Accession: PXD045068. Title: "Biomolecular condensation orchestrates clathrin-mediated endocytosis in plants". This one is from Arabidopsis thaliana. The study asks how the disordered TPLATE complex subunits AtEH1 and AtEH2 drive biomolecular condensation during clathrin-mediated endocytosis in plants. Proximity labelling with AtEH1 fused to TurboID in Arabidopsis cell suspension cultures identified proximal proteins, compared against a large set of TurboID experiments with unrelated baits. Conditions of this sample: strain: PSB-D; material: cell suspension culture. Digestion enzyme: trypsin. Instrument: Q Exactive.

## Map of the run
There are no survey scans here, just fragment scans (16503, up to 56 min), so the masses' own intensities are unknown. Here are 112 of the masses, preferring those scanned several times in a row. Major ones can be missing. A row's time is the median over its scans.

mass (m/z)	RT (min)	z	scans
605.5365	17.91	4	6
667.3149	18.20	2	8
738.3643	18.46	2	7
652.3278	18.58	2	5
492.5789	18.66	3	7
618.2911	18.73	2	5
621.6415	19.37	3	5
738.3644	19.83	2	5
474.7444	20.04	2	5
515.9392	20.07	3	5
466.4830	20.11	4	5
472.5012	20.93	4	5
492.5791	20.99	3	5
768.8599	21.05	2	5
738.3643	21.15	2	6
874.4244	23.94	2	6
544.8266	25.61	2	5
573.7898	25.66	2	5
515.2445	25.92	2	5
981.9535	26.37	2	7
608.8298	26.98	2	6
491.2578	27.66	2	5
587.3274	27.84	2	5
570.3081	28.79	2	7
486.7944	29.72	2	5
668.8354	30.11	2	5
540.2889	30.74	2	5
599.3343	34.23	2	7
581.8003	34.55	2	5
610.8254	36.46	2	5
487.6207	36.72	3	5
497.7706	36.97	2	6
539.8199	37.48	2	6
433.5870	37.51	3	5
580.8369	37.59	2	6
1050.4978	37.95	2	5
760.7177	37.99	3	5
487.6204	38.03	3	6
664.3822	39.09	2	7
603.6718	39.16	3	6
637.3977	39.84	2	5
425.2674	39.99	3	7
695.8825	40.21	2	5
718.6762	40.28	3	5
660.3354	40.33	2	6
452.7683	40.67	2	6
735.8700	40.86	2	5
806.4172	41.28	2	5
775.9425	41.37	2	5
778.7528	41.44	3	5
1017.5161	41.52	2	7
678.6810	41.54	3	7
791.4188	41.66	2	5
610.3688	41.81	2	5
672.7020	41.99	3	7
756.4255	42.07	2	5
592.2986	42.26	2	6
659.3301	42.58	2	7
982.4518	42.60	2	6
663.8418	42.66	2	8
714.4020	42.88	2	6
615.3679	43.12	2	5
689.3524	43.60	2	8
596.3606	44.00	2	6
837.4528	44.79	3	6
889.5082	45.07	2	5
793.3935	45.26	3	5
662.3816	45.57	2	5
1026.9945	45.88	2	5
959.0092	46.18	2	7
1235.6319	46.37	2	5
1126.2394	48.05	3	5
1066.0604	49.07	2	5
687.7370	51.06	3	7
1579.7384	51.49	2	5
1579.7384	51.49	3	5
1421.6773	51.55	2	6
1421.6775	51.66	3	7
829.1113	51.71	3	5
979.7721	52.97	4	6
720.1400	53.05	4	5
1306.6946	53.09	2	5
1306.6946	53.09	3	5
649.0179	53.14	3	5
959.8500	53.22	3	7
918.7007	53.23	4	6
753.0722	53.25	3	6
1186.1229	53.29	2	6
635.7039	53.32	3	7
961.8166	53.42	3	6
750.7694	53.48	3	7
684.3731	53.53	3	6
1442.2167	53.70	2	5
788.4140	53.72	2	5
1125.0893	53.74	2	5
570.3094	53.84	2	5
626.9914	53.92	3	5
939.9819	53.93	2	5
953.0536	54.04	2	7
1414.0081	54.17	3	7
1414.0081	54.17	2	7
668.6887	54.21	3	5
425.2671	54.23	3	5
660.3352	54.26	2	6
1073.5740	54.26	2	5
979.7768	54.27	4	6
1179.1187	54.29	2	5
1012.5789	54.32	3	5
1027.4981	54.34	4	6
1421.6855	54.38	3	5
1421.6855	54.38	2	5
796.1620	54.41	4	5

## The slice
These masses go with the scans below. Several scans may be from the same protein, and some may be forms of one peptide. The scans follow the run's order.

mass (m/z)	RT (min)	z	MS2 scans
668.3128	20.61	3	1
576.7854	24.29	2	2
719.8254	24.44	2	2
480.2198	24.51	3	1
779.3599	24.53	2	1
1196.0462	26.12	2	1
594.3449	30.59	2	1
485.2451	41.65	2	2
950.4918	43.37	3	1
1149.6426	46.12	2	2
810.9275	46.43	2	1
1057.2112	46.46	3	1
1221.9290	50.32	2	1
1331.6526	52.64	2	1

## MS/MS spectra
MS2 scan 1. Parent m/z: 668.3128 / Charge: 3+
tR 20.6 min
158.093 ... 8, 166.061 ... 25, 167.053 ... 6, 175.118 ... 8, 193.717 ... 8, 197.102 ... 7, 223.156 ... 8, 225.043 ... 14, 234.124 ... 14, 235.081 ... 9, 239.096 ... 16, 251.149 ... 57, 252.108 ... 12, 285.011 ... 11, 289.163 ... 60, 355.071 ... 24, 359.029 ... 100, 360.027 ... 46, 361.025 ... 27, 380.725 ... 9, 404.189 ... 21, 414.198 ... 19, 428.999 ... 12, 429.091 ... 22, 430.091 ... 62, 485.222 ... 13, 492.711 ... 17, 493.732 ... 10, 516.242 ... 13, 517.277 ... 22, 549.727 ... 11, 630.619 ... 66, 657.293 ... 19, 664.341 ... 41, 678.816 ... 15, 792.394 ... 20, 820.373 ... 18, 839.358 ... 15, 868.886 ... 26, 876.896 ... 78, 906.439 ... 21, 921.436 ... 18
Sequence: IHNHESHNQNQFIDGGR (99%)
From: Protein MEI2-like 2 (ML2, Q9SJG8)
Marked peaks: y15++ at 876.896 | y16+++ at 630.619 | y3 at 289.163 | b2 at 251.149 | y6 at 664.341 | y5 at 517.277 | y8 at 906.439 | y4 at 404.189 | y7 at 792.394 | b8++ at 485.222 | y1-NH3 at 158.093 | a2 at 223.156 | y1 at 175.118

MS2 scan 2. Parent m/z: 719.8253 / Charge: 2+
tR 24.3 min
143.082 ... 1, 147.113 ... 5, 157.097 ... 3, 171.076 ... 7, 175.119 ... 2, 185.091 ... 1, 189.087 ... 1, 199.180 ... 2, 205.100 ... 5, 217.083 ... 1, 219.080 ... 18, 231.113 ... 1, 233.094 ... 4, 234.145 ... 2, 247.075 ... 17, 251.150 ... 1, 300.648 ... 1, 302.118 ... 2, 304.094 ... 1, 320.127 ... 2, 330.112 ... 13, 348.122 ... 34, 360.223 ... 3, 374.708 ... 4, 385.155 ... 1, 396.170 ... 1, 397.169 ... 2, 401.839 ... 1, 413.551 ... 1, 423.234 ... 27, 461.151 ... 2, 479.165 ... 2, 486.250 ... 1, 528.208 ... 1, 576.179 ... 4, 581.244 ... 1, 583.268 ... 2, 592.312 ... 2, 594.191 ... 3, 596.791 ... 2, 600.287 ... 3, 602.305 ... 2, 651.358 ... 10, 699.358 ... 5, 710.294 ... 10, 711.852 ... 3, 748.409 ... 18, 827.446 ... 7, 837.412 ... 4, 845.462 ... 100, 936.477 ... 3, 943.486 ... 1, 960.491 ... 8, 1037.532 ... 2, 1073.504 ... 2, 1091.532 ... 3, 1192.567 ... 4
Sequence: DMTMDPPGPHNVK (99%)
From: Aconitate hydratase 3, mitochondrial (ACO3, Q9SIB9)
Marked peaks: y8 at 845.462 | b3 at 348.122 | y8++ at 423.234 | y7 at 748.409 | a2 at 219.080 | b2 at 247.075 | b3-H2O at 330.112 | y6 at 651.358 | y9 at 960.491 | int(MT-CO) at 205.100 | y1 at 147.113 | int(MT) at 233.094 | b5-H2O at 576.179 | y11 at 1192.567 | y7++ at 374.708 | y10 at 1091.532 | int(PPGPHN) at 600.287 | b5 at 594.191 | y3 at 360.223 | b4-H2O at 461.151 | int(PGPHNV) at 602.305 | y11++ at 596.791 | a3 at 320.127 | b4 at 479.165

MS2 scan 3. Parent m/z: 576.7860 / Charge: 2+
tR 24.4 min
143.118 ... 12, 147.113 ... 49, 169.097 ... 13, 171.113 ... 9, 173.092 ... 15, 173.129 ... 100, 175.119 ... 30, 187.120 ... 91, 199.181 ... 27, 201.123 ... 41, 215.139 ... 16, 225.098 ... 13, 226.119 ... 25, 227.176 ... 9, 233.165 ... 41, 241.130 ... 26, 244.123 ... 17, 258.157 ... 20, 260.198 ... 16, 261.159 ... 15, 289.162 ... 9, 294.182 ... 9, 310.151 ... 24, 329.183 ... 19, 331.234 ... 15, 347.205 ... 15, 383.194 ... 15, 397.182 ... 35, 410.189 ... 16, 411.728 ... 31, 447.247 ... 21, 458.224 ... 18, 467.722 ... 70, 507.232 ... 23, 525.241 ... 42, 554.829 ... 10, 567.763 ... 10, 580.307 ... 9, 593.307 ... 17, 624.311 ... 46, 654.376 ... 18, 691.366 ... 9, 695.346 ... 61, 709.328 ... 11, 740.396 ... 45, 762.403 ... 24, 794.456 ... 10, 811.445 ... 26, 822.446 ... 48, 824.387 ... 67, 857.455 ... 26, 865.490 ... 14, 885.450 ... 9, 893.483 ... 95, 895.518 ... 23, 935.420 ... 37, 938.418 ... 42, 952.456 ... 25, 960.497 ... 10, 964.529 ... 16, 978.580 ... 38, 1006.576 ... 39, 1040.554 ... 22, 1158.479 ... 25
Sequence: SLQEAVQSHGP (99%)
From: GEM-like protein 1 (FIP1, Q9SE96)
Marked peaks: a2 at 173.129 | y9-H2O++ at 467.722 | y8 at 824.387 | y7 at 695.346 | y6 at 624.311 | y5 at 525.241 | b2 at 201.123 | y9-NH3 at 935.420 | y4 at 397.182 | y9 at 952.456 | y3 at 310.151 | y5-H2O at 507.232 | b3 at 329.183 | b4 at 458.224 | y2 at 173.092

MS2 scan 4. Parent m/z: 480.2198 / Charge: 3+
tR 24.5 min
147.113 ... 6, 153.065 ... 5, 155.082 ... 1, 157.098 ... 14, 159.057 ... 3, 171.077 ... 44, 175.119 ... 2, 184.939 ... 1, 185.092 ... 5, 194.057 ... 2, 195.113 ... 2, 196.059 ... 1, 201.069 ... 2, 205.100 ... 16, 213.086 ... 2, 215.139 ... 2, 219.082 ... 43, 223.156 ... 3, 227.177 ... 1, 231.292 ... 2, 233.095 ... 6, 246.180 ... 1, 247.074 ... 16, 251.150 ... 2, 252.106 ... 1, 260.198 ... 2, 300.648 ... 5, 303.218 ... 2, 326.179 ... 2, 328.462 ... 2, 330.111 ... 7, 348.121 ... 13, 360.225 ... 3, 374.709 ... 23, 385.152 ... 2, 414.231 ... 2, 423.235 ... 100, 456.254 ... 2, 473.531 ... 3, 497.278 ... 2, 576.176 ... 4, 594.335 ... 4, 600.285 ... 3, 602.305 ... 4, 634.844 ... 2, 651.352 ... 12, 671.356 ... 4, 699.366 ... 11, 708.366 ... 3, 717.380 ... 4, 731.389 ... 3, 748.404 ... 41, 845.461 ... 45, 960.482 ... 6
The same neutral mass as scan 2, in a different charge state and at about the same time. Recurring here: that scan's y1, y3, y6, y7, y7++, y8, y8++ and y9.
Sequence: DMTMDPPGPHNVK (99%)
From: Aconitate hydratase 3, mitochondrial (ACO3, Q9SIB9)
Marked peaks: y8++ at 423.235 | y8 at 845.461 | a2 at 219.082 | y7 at 748.404 | y7++ at 374.709 | int(MT-CO) at 205.100 | b2 at 247.074 | b3 at 348.121 | y6 at 651.352 | b3-H2O at 330.111 | y1 at 147.113 | int(MT) at 233.095 | y9 at 960.482 | int(DP-CO) at 185.092 | y5 at 594.335 | b5-H2O at 576.176 | int(PGPHNV) at 602.305 | int(PPGPHN) at 600.285 | y7-NH3 at 731.389 | y3 at 360.225 | y4 at 497.278 | int(DP) at 213.086 | y6++ at 326.179 | int(PP) at 195.113 | y2 at 246.180 | int(HN) at 252.106 | int(PG) at 155.082

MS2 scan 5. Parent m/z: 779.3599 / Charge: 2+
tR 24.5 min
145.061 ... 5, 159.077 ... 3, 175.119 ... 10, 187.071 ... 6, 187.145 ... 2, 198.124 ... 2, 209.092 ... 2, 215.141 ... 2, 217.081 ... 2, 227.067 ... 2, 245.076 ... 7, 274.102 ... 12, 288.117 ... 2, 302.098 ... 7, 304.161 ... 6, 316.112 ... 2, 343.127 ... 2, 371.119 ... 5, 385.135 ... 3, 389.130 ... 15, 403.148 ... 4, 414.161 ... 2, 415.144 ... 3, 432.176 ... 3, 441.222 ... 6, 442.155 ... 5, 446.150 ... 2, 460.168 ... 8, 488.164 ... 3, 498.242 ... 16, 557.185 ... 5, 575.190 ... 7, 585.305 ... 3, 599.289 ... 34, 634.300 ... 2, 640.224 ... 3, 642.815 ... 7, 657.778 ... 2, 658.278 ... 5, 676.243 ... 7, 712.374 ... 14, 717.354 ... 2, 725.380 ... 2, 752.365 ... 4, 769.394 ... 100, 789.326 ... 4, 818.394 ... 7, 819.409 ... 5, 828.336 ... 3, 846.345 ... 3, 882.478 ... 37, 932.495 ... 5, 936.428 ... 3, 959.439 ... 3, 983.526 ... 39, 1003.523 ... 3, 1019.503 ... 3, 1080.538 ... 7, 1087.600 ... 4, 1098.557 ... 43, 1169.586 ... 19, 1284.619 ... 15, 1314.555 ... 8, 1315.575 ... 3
Sequence: SGEDADTLGLTGHER (99%)
From: Aconitate hydratase 3, mitochondrial (ACO3, Q9SIB9)
Marked peaks: y7 at 769.394 | y10 at 1098.557 | y9 at 983.526 | y8 at 882.478 | y5 at 599.289 | y11 at 1169.586 | y4 at 498.242 | b4 at 389.130 | y12 at 1284.619 | y6 at 712.374 | b3 at 274.102 | y1 at 175.119 | b5 at 460.168 | y10-H2O at 1080.538 | int(GED) at 302.098 | b6 at 575.190 | y12++ at 642.815 | int(ED) at 245.076 | b7 at 676.243 | y3 at 441.222 | y2 at 304.161 | int(GE) at 187.071 | b4-H2O at 371.119 | b2 at 145.061 | b5-H2O at 442.155 | b6-H2O at 557.185 | b8 at 789.326 | int(DADT) at 403.148 | y7-NH3 at 752.365 | int(TG) at 159.077 | y11++ at 585.305 | b9 at 846.345 | b10 at 959.439 | a5 at 432.176 | b9-H2O at 828.336 | int(TL) at 215.141 | int(ED-H2O) at 227.067 | int(TL-CO) at 187.145 | y12-NH3++ at 634.300 | int(ADT) at 288.117 | int(EDA) at 316.112 | int(DT) at 217.081

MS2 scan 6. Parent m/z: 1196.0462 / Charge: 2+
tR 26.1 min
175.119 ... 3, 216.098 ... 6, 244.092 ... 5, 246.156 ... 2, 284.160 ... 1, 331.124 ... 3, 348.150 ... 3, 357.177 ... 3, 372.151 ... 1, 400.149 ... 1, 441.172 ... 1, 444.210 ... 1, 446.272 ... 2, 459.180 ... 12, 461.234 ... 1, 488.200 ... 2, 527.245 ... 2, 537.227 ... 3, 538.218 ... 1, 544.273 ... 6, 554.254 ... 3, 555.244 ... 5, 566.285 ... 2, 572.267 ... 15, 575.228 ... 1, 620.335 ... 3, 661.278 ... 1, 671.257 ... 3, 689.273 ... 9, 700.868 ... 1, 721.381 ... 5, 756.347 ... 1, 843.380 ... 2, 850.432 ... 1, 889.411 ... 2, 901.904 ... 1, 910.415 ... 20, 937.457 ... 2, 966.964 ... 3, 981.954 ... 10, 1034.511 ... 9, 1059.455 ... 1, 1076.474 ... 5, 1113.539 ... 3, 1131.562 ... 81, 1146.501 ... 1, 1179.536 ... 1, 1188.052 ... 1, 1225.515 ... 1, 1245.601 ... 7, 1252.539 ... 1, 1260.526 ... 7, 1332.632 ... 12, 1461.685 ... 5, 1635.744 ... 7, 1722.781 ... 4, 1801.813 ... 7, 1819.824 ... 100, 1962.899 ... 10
Sequence: SQDQLPSSSESNPPSETSSSLAR (99%)
From: Serine aminopeptidase S33 domain-containing protein (Q9LUH4)
Marked peaks: y18 at 1819.824 | y11 at 1131.562 | y18++ at 910.415 | b5 at 572.267 | b4 at 459.180 | y13 at 1332.632 | y10 at 1034.511 | y12 at 1245.601 | y18-H2O at 1801.813 | b12 at 1260.526 | y16 at 1635.744 | a5 at 544.273 | b2 at 216.098 | y7 at 721.381 | b5-NH3 at 555.244 | y14 at 1461.685 | int(QD) at 244.092 | y17 at 1722.781 | y19++ at 966.964 | b5-H2O at 554.254 | y6 at 620.335 | y1 at 175.119 | y11-H2O at 1113.539 | b3 at 331.124 | int(DQL) at 357.177 | y4 at 446.272 | y9 at 937.457 | int(PSSSE) at 488.200 | y2 at 246.156 | y11++ at 566.285 | b8 at 843.380 | b11 at 1146.501 | y8 at 850.432 | int(PSSSES) at 575.228 | b7 at 756.347 | b4-H2O at 441.172 | b10 at 1059.455 | int(QDQ) at 372.151 | y18-NH3++ at 901.904

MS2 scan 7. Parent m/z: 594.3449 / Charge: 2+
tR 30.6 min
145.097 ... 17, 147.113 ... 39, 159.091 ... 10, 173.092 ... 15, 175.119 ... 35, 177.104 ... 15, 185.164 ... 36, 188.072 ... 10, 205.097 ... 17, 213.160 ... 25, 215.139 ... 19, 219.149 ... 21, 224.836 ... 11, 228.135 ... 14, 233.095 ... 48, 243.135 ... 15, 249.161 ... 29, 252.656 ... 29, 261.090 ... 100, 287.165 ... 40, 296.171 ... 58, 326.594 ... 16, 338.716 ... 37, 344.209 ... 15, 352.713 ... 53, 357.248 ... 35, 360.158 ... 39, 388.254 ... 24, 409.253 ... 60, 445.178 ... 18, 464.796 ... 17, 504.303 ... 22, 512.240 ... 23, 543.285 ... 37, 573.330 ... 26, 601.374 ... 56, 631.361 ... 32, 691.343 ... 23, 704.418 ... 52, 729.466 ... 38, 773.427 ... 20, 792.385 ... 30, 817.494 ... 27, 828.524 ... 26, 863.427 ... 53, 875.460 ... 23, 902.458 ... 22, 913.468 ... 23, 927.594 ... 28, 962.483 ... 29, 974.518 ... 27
Sequence: MEVVKPFPLK (99%)
From: Leucine--tRNA ligase, cytoplasmic (At1g09620, F4I116)
Marked peaks: b2 at 261.090 | y5 at 601.374 | a2 at 233.095 | y1 at 147.113 | b3 at 360.158 | y6 at 729.466 | y3 at 357.248 | y8 at 927.594 | y7 at 828.524

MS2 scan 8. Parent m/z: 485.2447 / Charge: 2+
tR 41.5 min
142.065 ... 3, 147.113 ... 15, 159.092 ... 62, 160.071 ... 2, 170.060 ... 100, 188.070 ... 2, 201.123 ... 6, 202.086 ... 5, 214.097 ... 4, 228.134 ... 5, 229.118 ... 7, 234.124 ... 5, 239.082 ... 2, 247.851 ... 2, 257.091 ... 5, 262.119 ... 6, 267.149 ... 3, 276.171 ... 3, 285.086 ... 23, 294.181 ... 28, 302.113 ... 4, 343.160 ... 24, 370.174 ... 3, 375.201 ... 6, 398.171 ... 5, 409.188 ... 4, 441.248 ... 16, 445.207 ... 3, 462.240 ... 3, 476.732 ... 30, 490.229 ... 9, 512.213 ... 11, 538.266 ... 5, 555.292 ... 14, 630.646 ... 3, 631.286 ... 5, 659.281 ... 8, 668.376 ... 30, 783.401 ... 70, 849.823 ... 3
Sequence: WDLNFFK (99%)
From: Serine aminopeptidase S33 domain-containing protein (Q9LUH4)
Marked peaks: y6 at 783.401 | imm(W) at 159.092 | precursor-NH3++ at 476.732 | y5 at 668.376 | y2 at 294.181 | int(DLN) at 343.160 | y3 at 441.248 | y1 at 147.113 | y4 at 555.292 | b4-NH3 at 512.213 | int(DLNF) at 490.229 | b5-NH3 at 659.281 | int(DL) at 229.118 | int(LNF) at 375.201 | int(DL-CO) at 201.123 | int(NF) at 262.119 | y4-NH3 at 538.266 | int(LN) at 228.134 | int(NF-CO) at 234.124 | b2 at 302.113 | int(NFF) at 409.188 | y2-H2O at 276.171

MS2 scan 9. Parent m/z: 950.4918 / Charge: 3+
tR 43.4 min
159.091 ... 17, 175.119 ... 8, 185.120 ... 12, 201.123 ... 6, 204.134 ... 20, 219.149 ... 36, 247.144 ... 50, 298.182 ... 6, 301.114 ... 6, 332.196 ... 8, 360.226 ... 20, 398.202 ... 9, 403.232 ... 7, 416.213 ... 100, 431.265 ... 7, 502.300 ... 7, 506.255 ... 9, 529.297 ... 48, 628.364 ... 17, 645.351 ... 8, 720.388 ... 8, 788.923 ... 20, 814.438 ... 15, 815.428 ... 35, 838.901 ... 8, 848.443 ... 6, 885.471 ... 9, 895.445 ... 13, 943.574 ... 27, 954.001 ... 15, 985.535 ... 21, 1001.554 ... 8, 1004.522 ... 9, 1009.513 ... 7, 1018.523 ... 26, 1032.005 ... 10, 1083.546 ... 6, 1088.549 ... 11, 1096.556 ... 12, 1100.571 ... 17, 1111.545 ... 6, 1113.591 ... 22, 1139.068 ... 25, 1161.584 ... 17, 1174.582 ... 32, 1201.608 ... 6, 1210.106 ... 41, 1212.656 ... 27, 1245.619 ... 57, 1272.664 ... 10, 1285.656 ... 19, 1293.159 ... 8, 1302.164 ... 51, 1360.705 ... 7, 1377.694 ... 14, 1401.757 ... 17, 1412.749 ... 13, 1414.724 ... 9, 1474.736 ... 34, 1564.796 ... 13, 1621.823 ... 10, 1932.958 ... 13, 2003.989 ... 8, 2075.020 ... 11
Sequence: VFLAAATLRPETMYGQTNAWVLPDGK (99%)
From: Leucine--tRNA ligase, cytoplasmic (At1g09620, F4I116)
Marked peaks: y4 at 416.213 | y23++ at 1245.619 | y24++ at 1302.164 | b2 at 247.144 | y5 at 529.297 | y22++ at 1210.106 | a2 at 219.149 | y21++ at 1174.582 | b9 at 943.574 | b19++ at 1018.523 | y20++ at 1139.068 | y2 at 204.134 | b3 at 360.226 | y12 at 1285.656 | b13 at 1401.757 | y10 at 1100.571 | imm(W) at 159.091 | y6 at 628.364 | y7 at 814.438 | b14 at 1564.796 | y19++ at 1088.549 | b15 at 1621.823 | y18++ at 1032.005 | y4-H2O at 398.202 | y8 at 885.471 | y24-H2O++ at 1293.159 | int(FLA) at 332.196 | b4 at 431.265 | b19-H2O++ at 1009.513 | int(FLAA) at 403.232 | b5 at 502.300 | y22-NH3++ at 1201.608 | b20++ at 1111.545 | y10-NH3 at 1083.546

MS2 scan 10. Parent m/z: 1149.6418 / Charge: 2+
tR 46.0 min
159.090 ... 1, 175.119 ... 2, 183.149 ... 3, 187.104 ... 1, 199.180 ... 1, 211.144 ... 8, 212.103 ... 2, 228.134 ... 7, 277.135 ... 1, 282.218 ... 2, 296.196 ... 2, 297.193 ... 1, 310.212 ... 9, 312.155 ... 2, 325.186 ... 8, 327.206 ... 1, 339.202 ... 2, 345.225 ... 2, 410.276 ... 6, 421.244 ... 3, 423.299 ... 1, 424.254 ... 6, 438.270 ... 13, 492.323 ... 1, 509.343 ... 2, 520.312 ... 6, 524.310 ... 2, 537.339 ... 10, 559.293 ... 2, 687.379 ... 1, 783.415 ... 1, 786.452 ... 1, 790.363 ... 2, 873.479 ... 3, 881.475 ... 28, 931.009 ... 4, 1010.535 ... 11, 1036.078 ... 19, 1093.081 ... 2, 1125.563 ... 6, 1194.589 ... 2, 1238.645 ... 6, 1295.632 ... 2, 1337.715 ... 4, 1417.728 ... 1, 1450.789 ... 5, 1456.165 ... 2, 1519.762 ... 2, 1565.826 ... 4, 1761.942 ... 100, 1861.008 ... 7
Sequence: INPLVPVDLVIDHSVQVDVAR (99%)
From: Aconitate hydratase 3, mitochondrial (ACO3, Q9SIB9) (or a close relative)
Marked peaks: y16 at 1761.942 | y16++ at 881.475 | y19++ at 1036.078 | b4 at 438.270 | y9 at 1010.535 | b5 at 537.339 | int(PLV) at 310.212 | int(PL) at 211.144 | b3 at 325.186 | b2 at 228.134 | y17 at 1861.008 | y10 at 1125.563 | b5-NH3 at 520.312 | y11 at 1238.645 | int(NPLV) at 424.254 | a4 at 410.276 | y13 at 1450.789 | y17++ at 931.009 | y12 at 1337.715 | y14 at 1565.826 | int(PL-CO) at 183.149 | y8 at 873.479 | b4-NH3 at 421.244 | y3 at 345.225 | y1 at 175.119 | a5 at 509.343 | int(PVD) at 312.155 | int(VPV) at 296.196 | int(PVDLV) at 524.310 | int(NP) at 212.103 | a3 at 297.193 | y6 at 687.379 | y7 at 786.452 | y14++ at 783.415

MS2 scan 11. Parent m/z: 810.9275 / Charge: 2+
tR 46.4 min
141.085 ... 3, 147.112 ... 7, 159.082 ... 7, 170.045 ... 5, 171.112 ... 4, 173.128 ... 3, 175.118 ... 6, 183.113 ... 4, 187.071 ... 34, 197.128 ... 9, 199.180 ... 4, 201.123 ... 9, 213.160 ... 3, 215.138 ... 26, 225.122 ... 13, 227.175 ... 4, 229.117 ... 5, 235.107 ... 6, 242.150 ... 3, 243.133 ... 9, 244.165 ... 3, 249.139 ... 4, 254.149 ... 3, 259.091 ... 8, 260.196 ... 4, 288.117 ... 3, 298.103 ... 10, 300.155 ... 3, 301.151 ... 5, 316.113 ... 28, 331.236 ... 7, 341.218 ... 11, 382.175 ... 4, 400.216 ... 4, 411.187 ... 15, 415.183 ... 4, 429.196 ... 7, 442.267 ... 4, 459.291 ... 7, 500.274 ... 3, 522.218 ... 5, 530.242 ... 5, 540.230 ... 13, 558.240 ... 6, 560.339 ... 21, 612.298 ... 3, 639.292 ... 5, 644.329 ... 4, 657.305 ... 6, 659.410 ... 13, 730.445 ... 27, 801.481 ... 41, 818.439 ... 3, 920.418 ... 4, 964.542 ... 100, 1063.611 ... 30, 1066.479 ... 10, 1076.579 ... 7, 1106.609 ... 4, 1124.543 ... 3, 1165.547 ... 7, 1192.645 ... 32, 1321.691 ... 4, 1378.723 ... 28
Sequence: ELGEEVYAAVTQALK (99%)
From: Factor of DNA methylation 4 (FDM4, Q9LMH6)
Marked peaks: y9 at 964.542 | y8 at 801.481 | int(GE) at 187.071 | y11 at 1192.645 | y10 at 1063.611 | y13 at 1378.723 | int(GEE) at 316.113 | y7 at 730.445 | a2 at 215.138 | y5 at 560.339 | b4-H2O at 411.187 | y6 at 659.410 | b5-H2O at 540.230 | b2-H2O at 225.122 | int(GEE-H2O) at 298.103 | b2 at 243.133 | int(VT) at 201.123 | int(EE) at 259.091 | y3 at 331.236 | b4 at 429.196 | y4 at 459.291 | y1 at 147.112 | int(YA) at 235.107 | b6 at 657.305 | b5 at 558.240 | b6-H2O at 639.292 | a5 at 530.242 | int(TQA) at 301.151 | int(EV) at 229.117 | int(VT-H2O) at 183.113 | int(LG) at 171.112 | int(AVTQ) at 400.216 | y12 at 1321.691 | int(GEEV) at 415.183 | y4-NH3 at 442.267 | y2 at 260.196 | b3 at 300.155 | int(AAV) at 242.150 | int(VT-CO) at 173.128

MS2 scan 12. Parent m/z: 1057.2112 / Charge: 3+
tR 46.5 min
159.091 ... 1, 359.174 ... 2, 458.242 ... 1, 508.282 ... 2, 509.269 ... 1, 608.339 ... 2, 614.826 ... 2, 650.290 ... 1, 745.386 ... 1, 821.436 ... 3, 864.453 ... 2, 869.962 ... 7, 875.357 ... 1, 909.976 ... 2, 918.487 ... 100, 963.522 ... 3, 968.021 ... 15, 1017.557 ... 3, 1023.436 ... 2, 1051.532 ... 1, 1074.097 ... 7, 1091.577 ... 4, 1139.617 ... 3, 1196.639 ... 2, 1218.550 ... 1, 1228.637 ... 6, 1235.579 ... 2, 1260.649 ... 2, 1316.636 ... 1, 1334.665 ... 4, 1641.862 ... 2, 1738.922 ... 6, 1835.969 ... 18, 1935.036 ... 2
Sequence: WGSTAFQNMLVVPPGSGIVHQVNLEYLGR (99%)
From: Aconitate hydratase 3, mitochondrial (ACO3, Q9SIB9) (or a close relative)
Marked peaks: y17++ at 918.487 | y17 at 1835.969 | y18++ at 968.021 | y16++ at 869.962 | y20++ at 1074.097 | y10 at 1228.637 | y16 at 1738.922 | y9 at 1091.577 | y15++ at 821.436 | y19++ at 1017.557 | y8 at 963.522 | y21++ at 1139.617 | b11 at 1235.579 | y7 at 864.453 | y22++ at 1196.639 | y17-NH3++ at 909.976 | b9 at 1023.436 | y10++ at 614.826 | y4 at 508.282 | int(NML) at 359.174 | y18 at 1935.036 | y15 at 1641.862 | b12-H2O at 1316.636 | imm(W) at 159.091 | int(NMLV) at 458.242 | b11-NH3 at 1218.550 | b6 at 650.290 | b8-NH3 at 875.357 | precursor-NH3+++ at 1051.532 | int(PPGSGI) at 509.269

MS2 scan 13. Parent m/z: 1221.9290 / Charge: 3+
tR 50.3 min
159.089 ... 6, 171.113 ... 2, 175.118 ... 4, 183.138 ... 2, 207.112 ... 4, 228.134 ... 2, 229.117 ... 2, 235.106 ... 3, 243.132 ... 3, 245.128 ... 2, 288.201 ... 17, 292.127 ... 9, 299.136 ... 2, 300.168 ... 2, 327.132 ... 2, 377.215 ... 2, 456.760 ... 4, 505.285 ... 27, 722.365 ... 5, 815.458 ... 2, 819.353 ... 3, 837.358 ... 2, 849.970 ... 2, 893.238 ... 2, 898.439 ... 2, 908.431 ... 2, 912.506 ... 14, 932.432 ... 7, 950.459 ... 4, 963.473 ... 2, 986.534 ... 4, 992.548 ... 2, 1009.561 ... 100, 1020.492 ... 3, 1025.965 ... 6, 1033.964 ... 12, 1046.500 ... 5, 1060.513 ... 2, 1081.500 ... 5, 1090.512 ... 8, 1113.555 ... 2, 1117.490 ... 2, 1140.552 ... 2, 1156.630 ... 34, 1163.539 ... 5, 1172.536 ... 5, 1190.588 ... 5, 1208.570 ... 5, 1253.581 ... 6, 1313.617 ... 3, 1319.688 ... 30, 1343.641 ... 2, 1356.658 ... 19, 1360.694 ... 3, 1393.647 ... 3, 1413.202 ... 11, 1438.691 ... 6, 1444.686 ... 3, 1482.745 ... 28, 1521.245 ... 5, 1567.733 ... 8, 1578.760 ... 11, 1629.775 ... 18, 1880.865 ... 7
Sequence: SFGLTDSEIANFREPSEWLYYFPPLAVEDLR at M+2 (99%)
From: Leucine--tRNA ligase, cytoplasmic (At1g09620, F4I116)
Marked peaks: y9 at 1009.561 | y10 at 1156.630 | y11 at 1319.688 | y12 at 1482.745 | y9++ at 505.285 | y22++ at 1356.658 | y2 at 288.201 | y8 at 912.506 | b18++ at 1033.964 | y26++ at 1578.760 | y23++ at 1413.202 | b3 at 292.127 | b19++ at 1090.512 | b14 at 1567.733 | b17 at 1880.865 | b9-H2O at 932.432 | imm(W) at 159.089 | b13 at 1438.691 | b21++ at 1253.581 | y25++ at 1521.245 | y19++ at 1190.588 | b20-NH3++ at 1163.539 | b19-H2O++ at 1081.500 | y8++ at 456.760 | y1 at 175.118 | a2 at 207.112 | b8-H2O at 819.353 | b2 at 235.106 | int(EI) at 243.132 | int(GL) at 171.113 | y7 at 815.458 | int(VE) at 229.117 | int(YY) at 327.132 | int(YY-CO) at 299.136 | int(FP) at 245.128 | y9-NH3 at 992.548 | b8 at 837.358 | int(WL) at 300.168

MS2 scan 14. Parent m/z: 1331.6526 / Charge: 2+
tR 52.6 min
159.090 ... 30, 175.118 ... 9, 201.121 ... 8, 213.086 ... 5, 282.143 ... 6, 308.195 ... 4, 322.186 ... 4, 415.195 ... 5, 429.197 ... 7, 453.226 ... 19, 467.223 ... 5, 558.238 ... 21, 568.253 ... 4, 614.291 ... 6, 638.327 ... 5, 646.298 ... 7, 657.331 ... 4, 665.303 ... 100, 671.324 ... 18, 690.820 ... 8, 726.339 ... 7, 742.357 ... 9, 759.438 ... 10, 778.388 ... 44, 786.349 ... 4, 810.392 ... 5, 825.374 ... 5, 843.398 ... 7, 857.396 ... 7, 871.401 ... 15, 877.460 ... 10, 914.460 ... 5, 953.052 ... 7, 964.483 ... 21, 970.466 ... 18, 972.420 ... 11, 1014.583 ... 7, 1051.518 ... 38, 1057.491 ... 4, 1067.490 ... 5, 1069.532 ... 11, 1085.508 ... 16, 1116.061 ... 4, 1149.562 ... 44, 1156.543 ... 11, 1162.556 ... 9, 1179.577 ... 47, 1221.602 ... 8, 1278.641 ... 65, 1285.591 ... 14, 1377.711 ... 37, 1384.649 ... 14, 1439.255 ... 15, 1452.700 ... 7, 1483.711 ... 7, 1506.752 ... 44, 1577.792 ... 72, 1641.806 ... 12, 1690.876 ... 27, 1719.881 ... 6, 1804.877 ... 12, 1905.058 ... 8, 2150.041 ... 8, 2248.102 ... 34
Sequence: DIWPTTEEIAEVVQSSVLPDMFR (99%)
From: Aconitate hydratase 3, mitochondrial (ACO3, Q9SIB9)
Marked peaks: y5 at 665.303 | y14 at 1577.792 | y11 at 1278.641 | y10 at 1179.577 | y6 at 778.388 | y13 at 1506.752 | y9 at 1051.518 | y12 at 1377.711 | y20 at 2248.102 | imm(W) at 159.090 | y15 at 1690.876 | int(PTTEE) at 558.238 | y8 at 964.483 | y3 at 453.226 | int(PTTEEI) at 671.324 | b9 at 1085.508 | b11 at 1285.591 | b12 at 1384.649 | b10 at 1156.543 | b8 at 972.420 | y7 at 877.460 | y1 at 175.118 | y10-NH3 at 1162.556 | a2 at 201.121 | b13 at 1483.711 | int(PTTE) at 429.197 | b9-H2O at 1067.490 | b7-H2O at 825.374 | b3 at 415.195 | int(PD) at 213.086 | y2 at 322.186 | y4 at 568.253

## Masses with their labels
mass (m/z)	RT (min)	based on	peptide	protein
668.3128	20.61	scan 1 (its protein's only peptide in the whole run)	IHNHESHNQNQFIDGGR	ML2 (rests on one peptide)
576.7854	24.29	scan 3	SLQEAVQSHGP	FIP1
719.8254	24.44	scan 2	DMTMDPPGPHNVK	ACO3
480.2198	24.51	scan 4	DMTMDPPGPHNVK	ACO3
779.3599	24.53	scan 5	SGEDADTLGLTGHER	ACO3
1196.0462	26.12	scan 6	SQDQLPSSSESNPPSETSSSLAR	Serine aminopeptidase S33 domain-containing protein (Q9LUH4)
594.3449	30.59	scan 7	MEVVKPFPLK	At1g09620
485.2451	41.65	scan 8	WDLNFFK	Serine aminopeptidase S33 domain-containing protein (Q9LUH4)
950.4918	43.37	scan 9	VFLAAATLRPETMYGQTNAWVLPDGK	At1g09620
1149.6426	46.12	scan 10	INPLVPVDLVIDHSVQVDVAR	ACO3 (or a close relative)
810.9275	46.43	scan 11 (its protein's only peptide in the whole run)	ELGEEVYAAVTQALK	FDM4 (rests on one peptide)
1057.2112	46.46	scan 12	WGSTAFQNMLVVPPGSGIVHQVNLEYLGR	ACO3 (or a close relative)
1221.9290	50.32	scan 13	SFGLTDSEIANFREPSEWLYYFPPLAVEDLR at M+2	At1g09620
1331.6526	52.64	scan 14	DIWPTTEEIAEVVQSSVLPDMFR	ACO3

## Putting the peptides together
- Scans 2, 4, 5, 10, 12 and 14: 5 peptides of Aconitate hydratase 3, mitochondrial (ACO3, Q9SIB9). These scans cover residues 210-230, 255-283, 684-706, 747-759 and 917-931 of its 990 residues. 2 of the peptides could also come from a close relative.
- Scans 6 and 8: 2 peptides of Serine aminopeptidase S33 domain-containing protein (Q9LUH4). These scans cover residues 521-543 and 590-596 of its 599 residues.
- Scans 7, 9 and 13: 3 peptides of Leucine--tRNA ligase, cytoplasmic (At1g09620, F4I116). These scans cover residues 167-197, 273-282 and 291-316 of its 1091 residues.